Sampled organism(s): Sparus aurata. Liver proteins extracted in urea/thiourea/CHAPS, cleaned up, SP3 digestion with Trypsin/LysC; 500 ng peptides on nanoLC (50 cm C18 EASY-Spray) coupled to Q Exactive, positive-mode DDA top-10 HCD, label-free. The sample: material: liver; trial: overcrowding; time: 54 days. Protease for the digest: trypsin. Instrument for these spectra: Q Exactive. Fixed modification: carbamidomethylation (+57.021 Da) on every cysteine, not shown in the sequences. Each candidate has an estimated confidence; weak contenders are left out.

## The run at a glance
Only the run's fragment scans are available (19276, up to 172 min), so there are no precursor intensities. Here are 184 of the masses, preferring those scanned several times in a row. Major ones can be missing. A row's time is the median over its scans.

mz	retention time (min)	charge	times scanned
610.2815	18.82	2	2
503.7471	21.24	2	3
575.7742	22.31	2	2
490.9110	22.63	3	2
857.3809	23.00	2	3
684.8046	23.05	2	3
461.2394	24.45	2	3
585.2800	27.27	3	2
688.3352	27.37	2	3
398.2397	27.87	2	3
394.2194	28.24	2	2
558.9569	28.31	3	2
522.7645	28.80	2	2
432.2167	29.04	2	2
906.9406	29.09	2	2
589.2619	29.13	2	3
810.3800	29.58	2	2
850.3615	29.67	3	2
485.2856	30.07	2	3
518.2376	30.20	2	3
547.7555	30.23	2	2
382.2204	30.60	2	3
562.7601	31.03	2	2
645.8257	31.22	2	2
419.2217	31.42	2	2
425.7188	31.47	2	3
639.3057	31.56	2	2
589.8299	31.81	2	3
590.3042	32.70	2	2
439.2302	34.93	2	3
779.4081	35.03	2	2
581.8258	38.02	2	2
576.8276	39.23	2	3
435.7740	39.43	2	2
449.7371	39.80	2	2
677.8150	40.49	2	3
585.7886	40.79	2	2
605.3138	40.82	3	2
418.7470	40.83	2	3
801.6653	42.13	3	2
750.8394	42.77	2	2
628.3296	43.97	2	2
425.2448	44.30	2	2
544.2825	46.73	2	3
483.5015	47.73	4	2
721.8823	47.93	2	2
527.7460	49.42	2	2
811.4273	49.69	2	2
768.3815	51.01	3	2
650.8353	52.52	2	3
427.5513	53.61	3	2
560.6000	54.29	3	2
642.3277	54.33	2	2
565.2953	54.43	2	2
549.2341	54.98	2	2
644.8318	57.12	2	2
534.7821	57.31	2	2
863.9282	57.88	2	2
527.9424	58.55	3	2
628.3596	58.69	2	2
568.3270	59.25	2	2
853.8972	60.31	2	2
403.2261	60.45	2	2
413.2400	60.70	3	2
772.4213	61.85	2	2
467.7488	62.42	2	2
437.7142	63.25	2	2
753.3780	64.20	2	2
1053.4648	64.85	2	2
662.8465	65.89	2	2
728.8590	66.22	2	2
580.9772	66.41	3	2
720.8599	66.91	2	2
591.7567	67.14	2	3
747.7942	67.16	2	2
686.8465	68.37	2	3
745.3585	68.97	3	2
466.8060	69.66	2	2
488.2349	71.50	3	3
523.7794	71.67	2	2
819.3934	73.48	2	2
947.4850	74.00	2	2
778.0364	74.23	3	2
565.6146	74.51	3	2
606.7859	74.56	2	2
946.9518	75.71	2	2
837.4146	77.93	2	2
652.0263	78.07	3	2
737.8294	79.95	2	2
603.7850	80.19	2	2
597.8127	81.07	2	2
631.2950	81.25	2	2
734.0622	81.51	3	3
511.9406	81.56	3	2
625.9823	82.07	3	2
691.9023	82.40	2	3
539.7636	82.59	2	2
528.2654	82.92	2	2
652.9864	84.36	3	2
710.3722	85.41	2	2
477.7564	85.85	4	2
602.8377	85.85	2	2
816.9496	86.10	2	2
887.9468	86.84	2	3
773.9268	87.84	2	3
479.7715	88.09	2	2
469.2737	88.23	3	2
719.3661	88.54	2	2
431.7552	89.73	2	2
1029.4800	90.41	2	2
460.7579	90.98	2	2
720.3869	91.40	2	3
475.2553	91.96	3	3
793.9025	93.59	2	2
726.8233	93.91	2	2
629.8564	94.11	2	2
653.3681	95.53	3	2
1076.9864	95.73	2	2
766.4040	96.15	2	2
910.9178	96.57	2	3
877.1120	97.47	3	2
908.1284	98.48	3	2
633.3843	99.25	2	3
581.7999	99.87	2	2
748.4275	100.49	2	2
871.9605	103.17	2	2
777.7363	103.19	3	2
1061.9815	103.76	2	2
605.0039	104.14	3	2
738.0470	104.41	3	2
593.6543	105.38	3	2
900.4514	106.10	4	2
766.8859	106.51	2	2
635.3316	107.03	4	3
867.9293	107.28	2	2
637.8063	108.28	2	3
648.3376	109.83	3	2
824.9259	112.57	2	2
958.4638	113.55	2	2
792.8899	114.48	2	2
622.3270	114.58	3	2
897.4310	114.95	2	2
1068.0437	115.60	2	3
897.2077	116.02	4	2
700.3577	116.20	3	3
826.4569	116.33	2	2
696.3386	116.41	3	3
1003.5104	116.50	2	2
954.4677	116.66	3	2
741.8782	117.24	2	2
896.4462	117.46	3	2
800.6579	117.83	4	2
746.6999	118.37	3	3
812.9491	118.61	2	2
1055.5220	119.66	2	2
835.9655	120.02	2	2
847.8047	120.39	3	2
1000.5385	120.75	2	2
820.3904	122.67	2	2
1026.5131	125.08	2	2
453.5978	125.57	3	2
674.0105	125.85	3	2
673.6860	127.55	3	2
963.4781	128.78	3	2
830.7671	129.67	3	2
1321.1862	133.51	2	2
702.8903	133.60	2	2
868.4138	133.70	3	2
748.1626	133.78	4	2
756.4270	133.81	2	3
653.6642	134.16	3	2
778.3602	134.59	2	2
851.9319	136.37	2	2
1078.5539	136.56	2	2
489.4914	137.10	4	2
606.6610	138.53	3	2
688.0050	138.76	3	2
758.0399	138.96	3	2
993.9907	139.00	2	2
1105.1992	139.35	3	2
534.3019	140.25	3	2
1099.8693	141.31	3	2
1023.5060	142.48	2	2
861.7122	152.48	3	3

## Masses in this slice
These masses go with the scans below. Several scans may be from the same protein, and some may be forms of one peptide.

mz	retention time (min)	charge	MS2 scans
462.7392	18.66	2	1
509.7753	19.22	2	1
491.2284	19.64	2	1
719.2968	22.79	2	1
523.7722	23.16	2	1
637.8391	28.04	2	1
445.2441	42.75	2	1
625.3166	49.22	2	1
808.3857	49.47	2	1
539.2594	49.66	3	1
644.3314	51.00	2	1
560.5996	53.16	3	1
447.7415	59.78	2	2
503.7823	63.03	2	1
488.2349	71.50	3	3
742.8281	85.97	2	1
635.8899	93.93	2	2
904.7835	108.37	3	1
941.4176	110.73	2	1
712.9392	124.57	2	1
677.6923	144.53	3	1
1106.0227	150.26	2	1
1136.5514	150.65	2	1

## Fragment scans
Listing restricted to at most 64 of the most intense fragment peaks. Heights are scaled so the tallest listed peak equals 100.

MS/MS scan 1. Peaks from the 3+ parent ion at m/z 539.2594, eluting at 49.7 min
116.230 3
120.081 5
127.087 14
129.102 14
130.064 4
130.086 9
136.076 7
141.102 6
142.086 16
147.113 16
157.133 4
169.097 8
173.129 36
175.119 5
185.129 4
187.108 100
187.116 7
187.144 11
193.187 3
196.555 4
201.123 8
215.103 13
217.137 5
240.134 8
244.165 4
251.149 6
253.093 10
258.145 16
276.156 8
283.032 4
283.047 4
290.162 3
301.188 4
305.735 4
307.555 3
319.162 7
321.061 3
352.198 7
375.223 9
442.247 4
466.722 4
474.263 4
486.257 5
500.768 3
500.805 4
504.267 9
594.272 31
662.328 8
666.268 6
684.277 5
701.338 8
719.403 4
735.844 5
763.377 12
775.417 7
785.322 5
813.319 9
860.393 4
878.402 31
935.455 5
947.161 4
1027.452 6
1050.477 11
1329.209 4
Interpreted peaks:
m/z 129.102: y1-H2O
m/z 130.086: y1-NH3
m/z 147.113: y1
m/z 173.129: int VT-CO
m/z 187.108: a2
m/z 201.123: int VT
m/z 215.103: b2
m/z 251.149: int IH
m/z 253.093: int HD
m/z 258.145: y2-H2O
m/z 276.156: y2
m/z 352.198: int TIH
m/z 375.223: y3
m/z 486.257: y4-H2O
m/z 504.267: y4
m/z 594.272: y10^2
m/z 701.338: y12^2
m/z 775.417: y7
m/z 935.455: y8
m/z 1050.477: y9
Best hit: DVTIHDCGTIEVEK
Assignment confidence: 99%
From: Peptidyl-prolyl cis-trans isomerase (PPIB, A0A671WUB1)

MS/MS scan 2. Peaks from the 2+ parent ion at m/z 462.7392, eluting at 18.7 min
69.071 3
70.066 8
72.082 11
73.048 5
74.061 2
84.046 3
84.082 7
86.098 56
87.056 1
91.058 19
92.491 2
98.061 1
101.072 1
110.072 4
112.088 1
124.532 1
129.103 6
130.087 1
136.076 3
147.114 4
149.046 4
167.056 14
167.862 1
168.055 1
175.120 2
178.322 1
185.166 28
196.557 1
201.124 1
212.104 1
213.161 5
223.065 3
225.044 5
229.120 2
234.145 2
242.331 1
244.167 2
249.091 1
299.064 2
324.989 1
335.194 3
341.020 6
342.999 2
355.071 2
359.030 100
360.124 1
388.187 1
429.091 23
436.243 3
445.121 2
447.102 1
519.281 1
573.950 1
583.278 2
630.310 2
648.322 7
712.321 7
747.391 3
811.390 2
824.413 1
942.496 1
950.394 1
Interpreted peaks:
m/z 72.082: imm. V
m/z 74.061: imm. T
m/z 84.046: imm. E-H2O
m/z 84.082: imm. K-NH3
m/z 86.098: imm. L/I
m/z 129.103: y1-H2O
m/z 130.087: y1-NH3
m/z 147.114: y1
m/z 185.166: a2
m/z 213.161: b2
m/z 234.145: y2
m/z 335.194: y3
m/z 436.243: y4
m/z 519.281: y5-CH4SO
m/z 583.278: y5
m/z 648.322: y6-CH4SO
m/z 712.321: y6
m/z 747.391: y7-CH4SO
m/z 811.390: y7
Best hit: IVEM(+15.99)TTSK
Assignment confidence: 99%
From: Eukaryotic translation initiation factor 5A (eif5a2, A0A671YVD4)

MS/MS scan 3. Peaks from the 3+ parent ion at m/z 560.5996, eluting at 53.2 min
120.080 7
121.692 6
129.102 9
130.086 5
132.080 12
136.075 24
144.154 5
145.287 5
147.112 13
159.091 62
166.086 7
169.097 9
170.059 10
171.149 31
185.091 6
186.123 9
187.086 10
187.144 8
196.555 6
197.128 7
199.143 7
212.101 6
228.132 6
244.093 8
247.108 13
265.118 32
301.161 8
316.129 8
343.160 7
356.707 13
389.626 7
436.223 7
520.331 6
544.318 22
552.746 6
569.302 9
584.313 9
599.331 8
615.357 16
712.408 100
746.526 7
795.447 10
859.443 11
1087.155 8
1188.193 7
Interpreted peaks:
m/z 129.102: y1-H2O
m/z 130.086: y1-NH3
m/z 136.075: imm. Y
m/z 147.112: y1
m/z 159.091: imm. W
m/z 169.097: int PA
m/z 244.093: int EN
m/z 265.118: a2
m/z 301.161: int SGR
m/z 316.129: int WE
m/z 343.160: int ENV
m/z 356.707: y7^2
m/z 544.318: y5
m/z 615.357: y6
m/z 712.408: y7
m/z 795.447: y8-CH4SO
m/z 859.443: y8
Best hit: EYWENVM(+15.99)PASGRPK
Assignment confidence: 90%
From: Betaine homocysteine methyltransferase (BHMT, Q1KMD2)

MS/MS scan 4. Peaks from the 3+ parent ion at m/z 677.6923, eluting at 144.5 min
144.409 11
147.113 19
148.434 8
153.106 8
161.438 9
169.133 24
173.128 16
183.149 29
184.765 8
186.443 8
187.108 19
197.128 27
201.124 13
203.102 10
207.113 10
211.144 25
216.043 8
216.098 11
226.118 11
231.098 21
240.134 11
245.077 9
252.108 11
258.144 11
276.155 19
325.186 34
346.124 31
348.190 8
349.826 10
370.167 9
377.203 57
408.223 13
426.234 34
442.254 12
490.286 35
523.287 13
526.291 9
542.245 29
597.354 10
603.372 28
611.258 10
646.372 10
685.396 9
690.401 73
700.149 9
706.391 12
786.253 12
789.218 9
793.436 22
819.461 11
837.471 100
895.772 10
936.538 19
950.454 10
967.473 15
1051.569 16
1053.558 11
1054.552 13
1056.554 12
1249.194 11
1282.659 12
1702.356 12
Interpreted peaks:
m/z 147.113: y1
m/z 226.118: b3
m/z 258.144: y2-H2O
m/z 276.155: y2
m/z 325.186: int PLN
m/z 346.124: int TED
m/z 348.190: int FSI
m/z 377.203: y3
m/z 426.234: int PLNT
m/z 490.286: y4
m/z 523.287: int PLNTP
m/z 526.291: y9^2
m/z 542.245: int PVTED
m/z 603.372: y5
m/z 690.401: y6
m/z 819.461: y7-H2O
m/z 837.471: y7
m/z 936.538: y8
m/z 1051.569: y9
Best hit: GAPLNTPVTEDVFSILTEK
Assignment confidence: 99%
From: Electron transfer flavoprotein-ubiquinone oxidoreductase (ETFDH, A0A671VQ53)

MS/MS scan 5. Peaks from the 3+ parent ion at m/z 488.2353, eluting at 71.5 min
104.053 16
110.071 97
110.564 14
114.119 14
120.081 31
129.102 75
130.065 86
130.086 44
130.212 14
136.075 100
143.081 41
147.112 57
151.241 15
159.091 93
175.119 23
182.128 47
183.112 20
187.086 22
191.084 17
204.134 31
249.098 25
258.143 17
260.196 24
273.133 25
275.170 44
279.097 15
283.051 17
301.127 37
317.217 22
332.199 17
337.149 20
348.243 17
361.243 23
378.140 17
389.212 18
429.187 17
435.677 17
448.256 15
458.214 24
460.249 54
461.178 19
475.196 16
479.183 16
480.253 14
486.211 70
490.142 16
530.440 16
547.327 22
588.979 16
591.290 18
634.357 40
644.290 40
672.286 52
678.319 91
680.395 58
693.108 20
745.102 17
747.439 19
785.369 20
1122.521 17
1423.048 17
Interpreted peaks:
m/z 104.053: imm. M
m/z 110.071: imm. H
m/z 129.102: y1-H2O
m/z 130.086: y1-NH3
m/z 136.075: imm. Y
m/z 147.112: y1
m/z 159.091: imm. W
m/z 204.134: y2
m/z 258.143: y3-NH3
m/z 273.133: a2
m/z 275.170: y3
m/z 301.127: b2
m/z 389.212: y4
m/z 429.187: b4
m/z 458.214: a5
m/z 460.249: y5
m/z 486.211: b5
m/z 591.290: y6
m/z 644.290: a6
m/z 672.286: b6
m/z 678.319: y7
m/z 785.369: b7
Best hit: HYGAGWLSMANAGK
Assignment confidence: 99%
From: Peptidyl-prolyl cis-trans isomerase (PPIB, A0A671WUB1)

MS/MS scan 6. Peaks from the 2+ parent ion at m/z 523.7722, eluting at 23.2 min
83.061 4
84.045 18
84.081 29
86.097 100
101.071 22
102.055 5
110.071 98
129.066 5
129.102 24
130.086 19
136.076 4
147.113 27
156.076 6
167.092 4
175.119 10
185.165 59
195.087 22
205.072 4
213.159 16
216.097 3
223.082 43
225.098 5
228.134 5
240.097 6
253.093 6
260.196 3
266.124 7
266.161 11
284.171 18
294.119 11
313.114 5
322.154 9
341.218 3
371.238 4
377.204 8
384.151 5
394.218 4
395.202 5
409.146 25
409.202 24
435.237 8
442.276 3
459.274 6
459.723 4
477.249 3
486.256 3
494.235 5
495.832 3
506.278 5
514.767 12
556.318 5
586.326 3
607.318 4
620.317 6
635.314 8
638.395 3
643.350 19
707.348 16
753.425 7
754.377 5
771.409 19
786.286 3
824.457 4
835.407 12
Interpreted peaks:
m/z 84.045: imm. Q-NH3
m/z 84.081: imm. K-NH3
m/z 86.097: imm. L/I
m/z 101.071: imm. Q
m/z 110.071: imm. H
m/z 129.102: y1-H2O
m/z 130.086: y1-NH3
m/z 147.113: y1
m/z 195.087: a2
m/z 205.072: b2-H2O
m/z 223.082: b2
m/z 266.124: a3
m/z 266.161: y2-H2O
m/z 284.171: y2
m/z 294.119: b3
m/z 394.218: y3-H2O
m/z 395.202: y3-NH3
m/z 409.146: b4
m/z 514.767: p-H2O^2
m/z 607.318: a6
m/z 635.314: b6
m/z 638.395: y5
m/z 753.425: y6
m/z 824.457: y7
Best hit: (+27.99)-GHADLLQHK
Assignment confidence: 90%
From: Betaine homocysteine methyltransferase (BHMT, Q1KMD2)

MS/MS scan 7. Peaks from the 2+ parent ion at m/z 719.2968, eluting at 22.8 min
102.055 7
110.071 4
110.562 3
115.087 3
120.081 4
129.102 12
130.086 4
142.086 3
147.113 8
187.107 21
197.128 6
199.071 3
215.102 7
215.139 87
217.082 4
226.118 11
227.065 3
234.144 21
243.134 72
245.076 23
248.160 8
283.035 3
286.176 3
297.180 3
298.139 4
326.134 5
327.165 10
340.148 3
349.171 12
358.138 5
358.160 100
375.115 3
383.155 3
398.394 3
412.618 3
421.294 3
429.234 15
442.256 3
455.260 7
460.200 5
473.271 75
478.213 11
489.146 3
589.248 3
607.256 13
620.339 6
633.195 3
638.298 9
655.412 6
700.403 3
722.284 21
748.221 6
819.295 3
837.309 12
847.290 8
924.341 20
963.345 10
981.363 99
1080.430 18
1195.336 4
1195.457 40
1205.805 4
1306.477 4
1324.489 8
Interpreted peaks:
m/z 102.055: imm. E
m/z 129.102: y1-H2O
m/z 130.086: y1-NH3
m/z 147.113: y1
m/z 187.107: int DV-CO
m/z 215.102: int DV
m/z 215.139: a2
m/z 217.082: int ED-CO
m/z 227.065: int ED-H2O
m/z 234.144: y2
m/z 243.134: b2
m/z 245.076: int ED
m/z 340.148: b3-H2O
m/z 349.171: y3
m/z 358.160: b3
m/z 375.115: int GSDD
m/z 460.200: y4-H2O
m/z 478.213: y4
m/z 489.146: int DDEE
m/z 589.248: y5-H2O
m/z 607.256: y5
m/z 722.284: y6
m/z 819.295: y7-H2O
m/z 837.309: y7
m/z 924.341: y8
m/z 963.345: y9-H2O
m/z 981.363: y9
m/z 1080.430: y10
m/z 1195.457: y11
m/z 1324.489: y12
Best hit: IEDVGSDDEEDSK
Assignment confidence: 99%
From: Heat shock protein 90, alpha (cytosolic), class B member 1 (HSP90AB1, A0A671UEE4)

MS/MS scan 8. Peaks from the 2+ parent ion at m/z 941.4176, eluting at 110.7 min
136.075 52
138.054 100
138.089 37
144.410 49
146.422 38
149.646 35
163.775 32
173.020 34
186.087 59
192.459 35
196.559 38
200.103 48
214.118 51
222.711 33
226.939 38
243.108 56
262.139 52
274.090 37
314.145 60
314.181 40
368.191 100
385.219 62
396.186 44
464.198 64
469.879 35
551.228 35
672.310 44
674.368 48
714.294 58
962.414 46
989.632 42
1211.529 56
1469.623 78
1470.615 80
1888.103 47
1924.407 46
Interpreted peaks:
m/z 136.075: imm. Y
m/z 200.103: b3
m/z 243.108: int GAN
m/z 262.139: y2
m/z 314.145: b4
m/z 396.186: b5-NH3
m/z 464.198: y4
m/z 551.228: y5
m/z 672.310: b7
m/z 714.294: y6
m/z 962.414: y8
m/z 1469.623: y12
m/z 1470.615: y12+i
Best hit: AGANVMQTFTFYSSDDK
Assignment confidence: 99%
From: a variant or close relative of Betaine homocysteine methyltransferase (BHMT, Q1KMD2)

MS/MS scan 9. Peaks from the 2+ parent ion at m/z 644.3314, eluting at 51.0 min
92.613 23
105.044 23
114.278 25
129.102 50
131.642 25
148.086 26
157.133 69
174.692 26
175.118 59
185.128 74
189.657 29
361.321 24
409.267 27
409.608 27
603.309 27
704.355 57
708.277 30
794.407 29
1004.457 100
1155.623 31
Interpreted peaks:
m/z 157.133: a2
m/z 175.118: y1
m/z 185.128: b2
m/z 603.309: y5
m/z 704.355: y6
m/z 1004.457: y9
Best hit: ALVGNETADELR
Assignment confidence: 90%
From: Mannose-6-phosphate isomerase (MPI, A0A671X7M3)

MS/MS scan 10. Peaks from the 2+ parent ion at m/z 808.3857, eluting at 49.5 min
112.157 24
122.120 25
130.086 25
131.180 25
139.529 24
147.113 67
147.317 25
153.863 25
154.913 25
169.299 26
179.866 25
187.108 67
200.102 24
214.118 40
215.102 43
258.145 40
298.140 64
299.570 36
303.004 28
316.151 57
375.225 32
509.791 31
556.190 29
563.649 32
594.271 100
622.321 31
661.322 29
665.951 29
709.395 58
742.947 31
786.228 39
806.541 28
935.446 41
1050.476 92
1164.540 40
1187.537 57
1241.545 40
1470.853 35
Same neutral mass as scan 1, in a different charge state and at about the same time. Recurring here: scan 1's b2, y1, y3, y8, y9 and y10^2.
Interpreted peaks:
m/z 130.086: y1-NH3
m/z 147.113: y1
m/z 187.108: a2
m/z 215.102: b2
m/z 258.145: y2-H2O
m/z 298.140: b3-H2O
m/z 316.151: b3
m/z 375.225: y3
m/z 594.271: y10^2
m/z 935.446: y8
m/z 1050.476: y9
m/z 1187.537: y10
m/z 1241.545: b11
Best hit: DVTIHDCGTIEVEK
Assignment confidence: 99%
From: Peptidyl-prolyl cis-trans isomerase (PPIB, A0A671WUB1)

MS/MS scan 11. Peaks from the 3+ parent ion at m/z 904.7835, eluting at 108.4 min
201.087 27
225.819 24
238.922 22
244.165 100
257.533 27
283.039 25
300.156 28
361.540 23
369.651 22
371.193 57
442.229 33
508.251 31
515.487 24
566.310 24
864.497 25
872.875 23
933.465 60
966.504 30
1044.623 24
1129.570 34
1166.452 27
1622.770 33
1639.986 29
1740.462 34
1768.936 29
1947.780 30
Interpreted peaks:
m/z 201.087: b2
m/z 244.165: y2
m/z 300.156: b3
m/z 371.193: b4
m/z 442.229: b5
m/z 508.251: int PPQNA
m/z 933.465: y17^2
m/z 1129.570: y10
Best hit: AEVAAIYEPPQNATQNSLELVDDPK
Assignment confidence: 90%
From: Nuclear protein localization protein 4 homolog (NPLOC4, A0A671XHQ0)

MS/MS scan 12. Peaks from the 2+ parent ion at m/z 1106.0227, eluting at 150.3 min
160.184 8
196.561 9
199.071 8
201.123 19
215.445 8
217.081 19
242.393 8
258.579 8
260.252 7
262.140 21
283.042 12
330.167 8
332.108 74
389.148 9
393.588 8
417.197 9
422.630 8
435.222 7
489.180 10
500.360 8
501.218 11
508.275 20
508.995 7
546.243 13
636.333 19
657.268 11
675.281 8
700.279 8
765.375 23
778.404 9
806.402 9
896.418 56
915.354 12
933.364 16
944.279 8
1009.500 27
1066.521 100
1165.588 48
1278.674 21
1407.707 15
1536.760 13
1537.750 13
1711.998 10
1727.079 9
Interpreted peaks:
m/z 330.167: b3
m/z 915.354: b9-H2O
m/z 933.364: b9
m/z 1165.588: y9
m/z 1278.674: y10
Best hit: TEVDSENGTIRDEFAVLCR
Assignment confidence: 60%
From: Ryanodine receptor 1 (RYR1, A0A671X656), if the peptide is right

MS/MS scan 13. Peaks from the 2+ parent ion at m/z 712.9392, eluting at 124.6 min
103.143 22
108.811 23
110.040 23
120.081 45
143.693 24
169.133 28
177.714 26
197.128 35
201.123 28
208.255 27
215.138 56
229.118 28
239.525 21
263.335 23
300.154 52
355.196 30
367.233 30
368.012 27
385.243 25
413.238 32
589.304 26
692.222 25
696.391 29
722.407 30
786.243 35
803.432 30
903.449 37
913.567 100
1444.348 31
Interpreted peaks:
m/z 215.138: a2
m/z 300.154: b3
m/z 355.196: int VPSA
m/z 367.233: int GLVP
m/z 385.243: a4
m/z 413.238: b4
m/z 696.391: b7
m/z 913.567: y9
Best hit: ELGLVPSAVLVVTK
Assignment confidence: 90%
From: UBX domain protein 1 (ubxn1, A0A671WJR7)

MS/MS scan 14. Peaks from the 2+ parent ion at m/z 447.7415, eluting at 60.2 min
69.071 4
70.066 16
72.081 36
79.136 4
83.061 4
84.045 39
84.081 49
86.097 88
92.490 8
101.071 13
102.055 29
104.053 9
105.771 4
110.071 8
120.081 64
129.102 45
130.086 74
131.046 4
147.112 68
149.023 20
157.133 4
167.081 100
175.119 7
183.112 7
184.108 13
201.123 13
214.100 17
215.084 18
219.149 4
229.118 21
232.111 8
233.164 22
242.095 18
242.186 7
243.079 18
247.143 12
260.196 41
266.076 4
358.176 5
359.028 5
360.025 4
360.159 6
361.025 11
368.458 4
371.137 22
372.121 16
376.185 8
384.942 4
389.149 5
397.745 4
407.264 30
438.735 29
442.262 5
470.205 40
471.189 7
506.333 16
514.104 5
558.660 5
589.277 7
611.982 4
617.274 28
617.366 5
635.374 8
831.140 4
Interpreted peaks:
m/z 72.081: imm. V
m/z 84.045: imm. E-H2O
m/z 84.081: imm. K-NH3
m/z 86.097: imm. L/I
m/z 101.071: a1
m/z 102.055: imm. E
m/z 104.053: imm. M
m/z 120.081: imm. F
m/z 129.102: y1-H2O
m/z 130.086: y1-NH3
m/z 147.112: y1
m/z 201.123: int EV-CO
m/z 219.149: int VF-CO
m/z 229.118: int EV
m/z 232.111: a2
m/z 242.095: b2-H2O
m/z 242.186: y2-H2O
m/z 243.079: b2-NH3
m/z 247.143: int VF
m/z 260.196: y2
m/z 358.176: int EVF-H2O
m/z 360.159: int MEV
m/z 371.137: b3-H2O
m/z 372.121: b3-NH3
m/z 376.185: int EVF
m/z 389.149: b3
m/z 407.264: y3
m/z 438.735: p-H2O^2
m/z 470.205: b4-H2O
m/z 471.189: b4-NH3
m/z 506.333: y4
m/z 617.274: b5-H2O
m/z 617.366: y5-H2O
m/z 635.374: y5
Best hit: QMEVFIK
Assignment confidence: 99%
From: Betaine homocysteine methyltransferase (BHMT, Q1KMD2)

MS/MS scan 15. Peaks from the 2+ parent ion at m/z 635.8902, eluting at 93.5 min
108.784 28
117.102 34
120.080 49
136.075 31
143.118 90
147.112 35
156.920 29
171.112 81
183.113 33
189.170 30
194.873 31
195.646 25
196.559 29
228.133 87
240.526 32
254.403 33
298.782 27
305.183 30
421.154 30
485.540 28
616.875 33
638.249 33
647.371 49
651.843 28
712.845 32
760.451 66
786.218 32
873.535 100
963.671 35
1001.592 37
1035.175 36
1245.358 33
Interpreted peaks:
m/z 143.118: a2
m/z 147.112: y1
m/z 171.112: b2
m/z 305.183: y3
m/z 647.371: y6
m/z 760.451: y7
m/z 873.535: y8
m/z 1001.592: y9
Best hit: AVVQLLLQTSAK
Assignment confidence: 99%
From: 15-hydroxyprostaglandin dehydrogenase [NAD(+)] (hpgd, A0A671U0X7)

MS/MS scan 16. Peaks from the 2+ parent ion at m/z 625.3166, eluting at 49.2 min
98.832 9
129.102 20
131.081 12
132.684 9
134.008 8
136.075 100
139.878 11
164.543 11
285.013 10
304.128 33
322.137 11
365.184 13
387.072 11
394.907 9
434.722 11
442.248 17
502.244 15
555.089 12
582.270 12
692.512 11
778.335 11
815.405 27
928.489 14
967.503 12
Interpreted peaks:
m/z 129.102: y1-H2O
m/z 131.081: a2
m/z 136.075: imm. Y
m/z 304.128: b3-H2O
m/z 322.137: b3
m/z 365.184: y3
m/z 502.244: y4
m/z 815.405: y7
m/z 928.489: y8
Best hit: GTYLALEHMSK
Assignment confidence: 90%
From: 15-hydroxyprostaglandin dehydrogenase [NAD(+)] (hpgd, A0A671U0X7)

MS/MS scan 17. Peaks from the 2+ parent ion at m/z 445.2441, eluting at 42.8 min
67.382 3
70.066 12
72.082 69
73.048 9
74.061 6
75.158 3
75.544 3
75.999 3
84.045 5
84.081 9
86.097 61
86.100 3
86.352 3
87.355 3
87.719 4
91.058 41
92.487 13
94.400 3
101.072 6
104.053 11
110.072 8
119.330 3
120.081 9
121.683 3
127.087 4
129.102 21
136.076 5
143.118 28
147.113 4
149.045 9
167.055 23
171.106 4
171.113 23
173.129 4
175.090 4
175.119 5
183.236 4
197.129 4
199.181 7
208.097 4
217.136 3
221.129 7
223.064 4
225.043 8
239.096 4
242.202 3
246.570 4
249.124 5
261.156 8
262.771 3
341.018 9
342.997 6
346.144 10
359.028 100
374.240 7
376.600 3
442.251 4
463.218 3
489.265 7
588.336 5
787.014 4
Interpreted peaks:
m/z 72.082: imm. V
m/z 84.081: imm. K-NH3
m/z 86.097: imm. L/I
m/z 104.053: imm. M
m/z 129.102: y1-H2O
m/z 143.118: a2
m/z 147.113: y1
m/z 171.113: b2
m/z 261.156: y2
m/z 346.144: int MVD
m/z 374.240: y3
m/z 489.265: y4
m/z 588.336: y5
Best hit: VAMVDLNK
Assignment confidence: 99%
From: 15-hydroxyprostaglandin dehydrogenase [NAD(+)] (hpgd, A0A671U0X7)

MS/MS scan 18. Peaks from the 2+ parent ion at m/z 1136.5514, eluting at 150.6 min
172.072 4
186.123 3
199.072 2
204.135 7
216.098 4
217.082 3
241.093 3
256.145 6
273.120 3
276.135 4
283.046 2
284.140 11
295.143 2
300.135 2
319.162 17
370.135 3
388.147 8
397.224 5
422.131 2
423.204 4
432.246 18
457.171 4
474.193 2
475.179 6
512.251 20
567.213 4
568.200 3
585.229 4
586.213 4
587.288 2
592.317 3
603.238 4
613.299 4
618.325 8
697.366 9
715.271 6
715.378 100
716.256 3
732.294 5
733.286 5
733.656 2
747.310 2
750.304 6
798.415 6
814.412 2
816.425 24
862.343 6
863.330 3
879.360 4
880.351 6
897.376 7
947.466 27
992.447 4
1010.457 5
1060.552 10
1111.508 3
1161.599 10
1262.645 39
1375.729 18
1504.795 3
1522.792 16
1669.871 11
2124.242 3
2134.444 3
Interpreted peaks:
m/z 172.072: int NG
m/z 186.123: y2-H2O
m/z 199.072: b2-H2O
m/z 204.135: y2
m/z 216.098: int TN
m/z 217.082: b2
m/z 256.145: int PW-CO
m/z 273.120: int TNG
m/z 276.135: int QF
m/z 284.140: int PW
m/z 295.143: int FF
m/z 319.162: y3
m/z 370.135: b4-H2O
m/z 388.147: b4
m/z 397.224: int PWL
m/z 423.204: int QFF
m/z 432.246: y4
m/z 457.171: b5-H2O
m/z 475.179: b5
m/z 512.251: int PWLD
m/z 585.229: b6-H2O
m/z 586.213: b6-NH3
m/z 603.238: b6
m/z 618.325: y5
m/z 697.366: y6-H2O
m/z 715.378: y6
m/z 732.294: b7-H2O
m/z 733.286: b7-NH3
m/z 750.304: b7
m/z 798.415: y7-H2O
m/z 816.425: y7
m/z 879.360: b8-H2O
m/z 880.351: b8-NH3
m/z 897.376: b8
m/z 947.466: y8
m/z 992.447: b9-H2O
m/z 1010.457: b9
m/z 1060.552: y9
m/z 1111.508: b10
m/z 1161.599: y10
m/z 1262.645: y11
m/z 1375.729: y12
m/z 1504.795: y13-H2O
m/z 1522.792: y13
m/z 1669.871: y14
Best hit: DTNGSQFFITTIMTPWLDGK
Assignment confidence: 99%
From: Peptidyl-prolyl cis-trans isomerase (PPIB, A0A671WUB1)

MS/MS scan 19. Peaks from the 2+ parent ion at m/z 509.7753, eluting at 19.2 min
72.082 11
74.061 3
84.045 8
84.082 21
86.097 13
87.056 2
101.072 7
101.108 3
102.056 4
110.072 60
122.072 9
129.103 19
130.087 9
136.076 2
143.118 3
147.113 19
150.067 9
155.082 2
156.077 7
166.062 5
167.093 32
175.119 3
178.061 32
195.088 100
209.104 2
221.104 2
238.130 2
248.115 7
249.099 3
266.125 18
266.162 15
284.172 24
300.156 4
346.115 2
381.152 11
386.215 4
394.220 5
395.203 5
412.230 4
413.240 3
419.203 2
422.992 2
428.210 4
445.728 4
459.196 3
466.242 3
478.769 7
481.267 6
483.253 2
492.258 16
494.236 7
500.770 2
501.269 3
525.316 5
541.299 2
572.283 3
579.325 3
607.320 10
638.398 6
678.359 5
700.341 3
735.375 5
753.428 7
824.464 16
Against scan 6, the neutral mass is about 27.99 Da lighter. Recurring here: that scan's y1, y2, y5, y6 and y7. Shifted by that mass: that scan's b2 to 195.088, b3 to 266.125, b4 to 381.152, b6 to 607.320.
Interpreted peaks:
m/z 84.045: imm. Q-NH3
m/z 84.082: imm. K-NH3
m/z 86.097: imm. L/I
m/z 101.072: imm. Q
m/z 101.108: imm. K
m/z 110.072: imm. H
m/z 129.103: y1-H2O
m/z 130.087: y1-NH3
m/z 147.113: y1
m/z 167.093: a2
m/z 195.088: b2
m/z 209.104: int HA
m/z 238.130: a3
m/z 248.115: b3-H2O
m/z 266.125: b3
m/z 266.162: y2-H2O
m/z 284.172: y2
m/z 300.156: int ADL
m/z 381.152: b4
m/z 394.220: y3-H2O
m/z 395.203: y3-NH3
m/z 412.230: y3
m/z 413.240: int ADLL
m/z 428.210: b8-NH3^2
m/z 466.242: a5
m/z 481.267: y8^2
m/z 494.236: b5
m/z 500.770: p-H2O^2
m/z 501.269: p-H2O^2+i
m/z 525.316: y4
m/z 579.325: a6
m/z 607.320: b6
m/z 638.398: y5
m/z 735.375: b7
m/z 753.428: y6
m/z 824.464: y7
Best hit: GHADLLQHK
Assignment confidence: 99%
From: Betaine homocysteine methyltransferase (BHMT, Q1KMD2)

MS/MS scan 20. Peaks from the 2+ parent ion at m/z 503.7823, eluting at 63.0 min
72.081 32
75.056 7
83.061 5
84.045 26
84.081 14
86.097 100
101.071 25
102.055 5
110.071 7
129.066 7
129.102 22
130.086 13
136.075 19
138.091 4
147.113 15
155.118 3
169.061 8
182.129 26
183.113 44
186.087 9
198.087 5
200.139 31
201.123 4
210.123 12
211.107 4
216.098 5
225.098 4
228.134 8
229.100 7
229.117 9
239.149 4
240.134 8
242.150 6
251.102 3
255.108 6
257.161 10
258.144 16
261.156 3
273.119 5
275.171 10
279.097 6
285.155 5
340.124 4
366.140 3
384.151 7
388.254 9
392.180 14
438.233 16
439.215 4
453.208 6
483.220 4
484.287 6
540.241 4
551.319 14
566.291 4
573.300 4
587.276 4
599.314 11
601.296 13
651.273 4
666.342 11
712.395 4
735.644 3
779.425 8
Interpreted peaks:
m/z 72.081: imm. V
m/z 84.045: imm. Q-NH3
m/z 84.081: imm. K-NH3
m/z 86.097: imm. L/I
m/z 101.071: a1
m/z 129.102: y1-H2O
m/z 130.086: y1-NH3
m/z 136.075: imm. Y
m/z 147.113: y1
m/z 200.139: a2
m/z 201.123: int LD-CO
m/z 210.123: b2-H2O
m/z 211.107: b2-NH3
m/z 228.134: b2
m/z 229.117: int LD
m/z 242.150: int LQ
m/z 251.102: int DY-CO
m/z 257.161: y2-H2O
m/z 258.144: y2-NH3
m/z 275.171: y2
m/z 279.097: int DY
m/z 388.254: y3
m/z 392.180: int LDY
m/z 438.233: b4-H2O
m/z 439.215: b4-NH3
m/z 551.319: y4
m/z 601.296: b5-H2O
m/z 666.342: y5
m/z 779.425: y6
Best hit: QVLDYLQK
Assignment confidence: 99%
From: Cytosolic non-specific dipeptidase (CNDP2, A0A671W6L7)

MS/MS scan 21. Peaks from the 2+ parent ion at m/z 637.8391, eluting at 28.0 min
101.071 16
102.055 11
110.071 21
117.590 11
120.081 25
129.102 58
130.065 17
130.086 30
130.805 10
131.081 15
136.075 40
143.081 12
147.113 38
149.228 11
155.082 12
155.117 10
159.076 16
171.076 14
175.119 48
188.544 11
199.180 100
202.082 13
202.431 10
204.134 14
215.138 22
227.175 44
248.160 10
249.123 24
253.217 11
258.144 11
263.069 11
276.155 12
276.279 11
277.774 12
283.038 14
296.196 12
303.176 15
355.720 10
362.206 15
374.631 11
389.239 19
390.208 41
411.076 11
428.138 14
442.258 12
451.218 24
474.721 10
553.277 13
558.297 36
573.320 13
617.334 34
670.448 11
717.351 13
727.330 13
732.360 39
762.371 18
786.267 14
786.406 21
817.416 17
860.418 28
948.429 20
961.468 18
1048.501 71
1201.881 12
Interpreted peaks:
m/z 101.071: imm. Q
m/z 175.119: y1
m/z 199.180: a2
m/z 227.175: b2
m/z 296.196: b3-H2O
m/z 303.176: y2
m/z 390.208: y3
m/z 617.334: y5
m/z 732.360: y6
m/z 860.418: y7
m/z 961.468: y8
m/z 1048.501: y9
Best hit: LLSTQDQVSQR
Assignment confidence: 99%
From: Myosin XVIIIAa (MYO18A, A0A671VL36)

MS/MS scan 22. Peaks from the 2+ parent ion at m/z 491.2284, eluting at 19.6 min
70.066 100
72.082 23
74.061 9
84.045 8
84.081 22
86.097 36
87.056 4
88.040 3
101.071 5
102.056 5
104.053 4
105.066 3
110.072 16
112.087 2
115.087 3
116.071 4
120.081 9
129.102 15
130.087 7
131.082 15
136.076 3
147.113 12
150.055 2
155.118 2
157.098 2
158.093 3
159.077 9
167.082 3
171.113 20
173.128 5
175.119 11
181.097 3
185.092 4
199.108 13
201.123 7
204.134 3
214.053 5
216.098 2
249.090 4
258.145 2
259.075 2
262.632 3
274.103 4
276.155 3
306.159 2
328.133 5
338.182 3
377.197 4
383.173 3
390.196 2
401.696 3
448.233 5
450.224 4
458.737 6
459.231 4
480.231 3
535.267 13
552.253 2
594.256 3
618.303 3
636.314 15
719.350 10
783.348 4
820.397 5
Interpreted peaks:
m/z 70.066: imm. P
m/z 74.061: imm. T
m/z 104.053: imm. M
m/z 112.087: imm. R-NH3
m/z 158.093: y1-NH3
m/z 171.113: a2
m/z 175.119: y1
m/z 181.097: b2-H2O
m/z 199.108: b2
m/z 306.159: y2
m/z 328.133: b3-H2O
m/z 377.197: y3
m/z 383.173: y7-H2O^2
m/z 448.233: y4
m/z 459.231: p-CH4SO^2
m/z 535.267: y5
m/z 618.303: y6-H2O
m/z 636.314: y6
m/z 719.350: y7-CH4SO
m/z 783.348: y7
m/z 820.397: y8-CH4SO
Best hit: PTM(+15.99)TSAAMR
Assignment confidence: 99%
From: Aldo-keto reductase family 7, member A3 (aflatoxin aldehyde reductase) (AKR7L, A0A671VY32)

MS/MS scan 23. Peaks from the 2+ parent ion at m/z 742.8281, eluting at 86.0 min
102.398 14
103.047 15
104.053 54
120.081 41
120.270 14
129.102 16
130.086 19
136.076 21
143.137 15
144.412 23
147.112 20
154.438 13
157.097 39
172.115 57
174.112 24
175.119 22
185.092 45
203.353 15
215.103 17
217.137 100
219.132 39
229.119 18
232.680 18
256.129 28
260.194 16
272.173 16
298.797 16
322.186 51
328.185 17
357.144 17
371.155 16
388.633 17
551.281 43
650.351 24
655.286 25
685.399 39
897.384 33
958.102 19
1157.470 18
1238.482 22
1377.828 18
Interpreted peaks:
m/z 104.053: imm. M
m/z 120.081: imm. F
m/z 175.119: y1
m/z 215.103: b2
m/z 322.186: y2
m/z 328.185: b3
m/z 655.286: y5
m/z 897.384: y7
m/z 1157.470: y9
Best hit: VDIMENQSMDFR
Assignment confidence: 99%
From: glutathione transferase (GSTM3, A0A671TME4)

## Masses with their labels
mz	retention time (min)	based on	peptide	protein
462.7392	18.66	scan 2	IVEM(+15.99)TTSK	eif5a2
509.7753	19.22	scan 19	GHADLLQHK	BHMT
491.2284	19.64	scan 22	PTM(+15.99)TSAAMR	AKR7L
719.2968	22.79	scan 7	IEDVGSDDEEDSK	HSP90AB1
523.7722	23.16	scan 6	(+27.99)-GHADLLQHK	BHMT
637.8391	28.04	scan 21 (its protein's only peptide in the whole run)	LLSTQDQVSQR	MYO18A (rests on one peptide)
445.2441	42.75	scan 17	VAMVDLNK	hpgd
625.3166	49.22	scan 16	GTYLALEHMSK	hpgd
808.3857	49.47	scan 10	DVTIHDCGTIEVEK	PPIB
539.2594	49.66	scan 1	DVTIHDCGTIEVEK	PPIB
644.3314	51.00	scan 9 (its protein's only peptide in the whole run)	ALVGNETADELR	MPI (rests on one peptide)
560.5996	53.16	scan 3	EYWENVM(+15.99)PASGRPK	BHMT
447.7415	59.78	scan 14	QMEVFIK	BHMT
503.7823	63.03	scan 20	QVLDYLQK	CNDP2
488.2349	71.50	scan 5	HYGAGWLSMANAGK	PPIB
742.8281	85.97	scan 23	VDIMENQSMDFR	GSTM3
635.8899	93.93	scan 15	AVVQLLLQTSAK	hpgd
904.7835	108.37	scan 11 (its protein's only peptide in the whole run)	AEVAAIYEPPQNATQNSLELVDDPK	NPLOC4 (rests on one peptide)
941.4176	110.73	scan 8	AGANVMQTFTFYSSDDK	a variant or close relative of BHMT
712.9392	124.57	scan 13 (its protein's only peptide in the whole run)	ELGLVPSAVLVVTK	ubxn1 (rests on one peptide)
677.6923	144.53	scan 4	GAPLNTPVTEDVFSILTEK	ETFDH
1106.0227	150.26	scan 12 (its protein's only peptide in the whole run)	TEVDSENGTIRDEFAVLCR (uncertain)	RYR1, if the peptide is right (rests on one peptide)
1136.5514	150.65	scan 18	DTNGSQFFITTIMTPWLDGK	PPIB

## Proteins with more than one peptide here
- Scans 1, 5, 10 and 18: 3 peptides of Peptidyl-prolyl cis-trans isomerase (PPIB, A0A671WUB1). These scans cover residues 132-165 and 196-209 of its 216 residues.
- Scans 3, 6, 8, 14 and 19: 4 peptides of Betaine homocysteine methyltransferase (BHMT, Q1KMD2) or of its close relatives.
- Scans 15, 16 and 17: 3 peptides of 15-hydroxyprostaglandin dehydrogenase [NAD(+)] (hpgd, A0A671U0X7). These scans cover residues 20-39 and 114-124 of its 261 residues.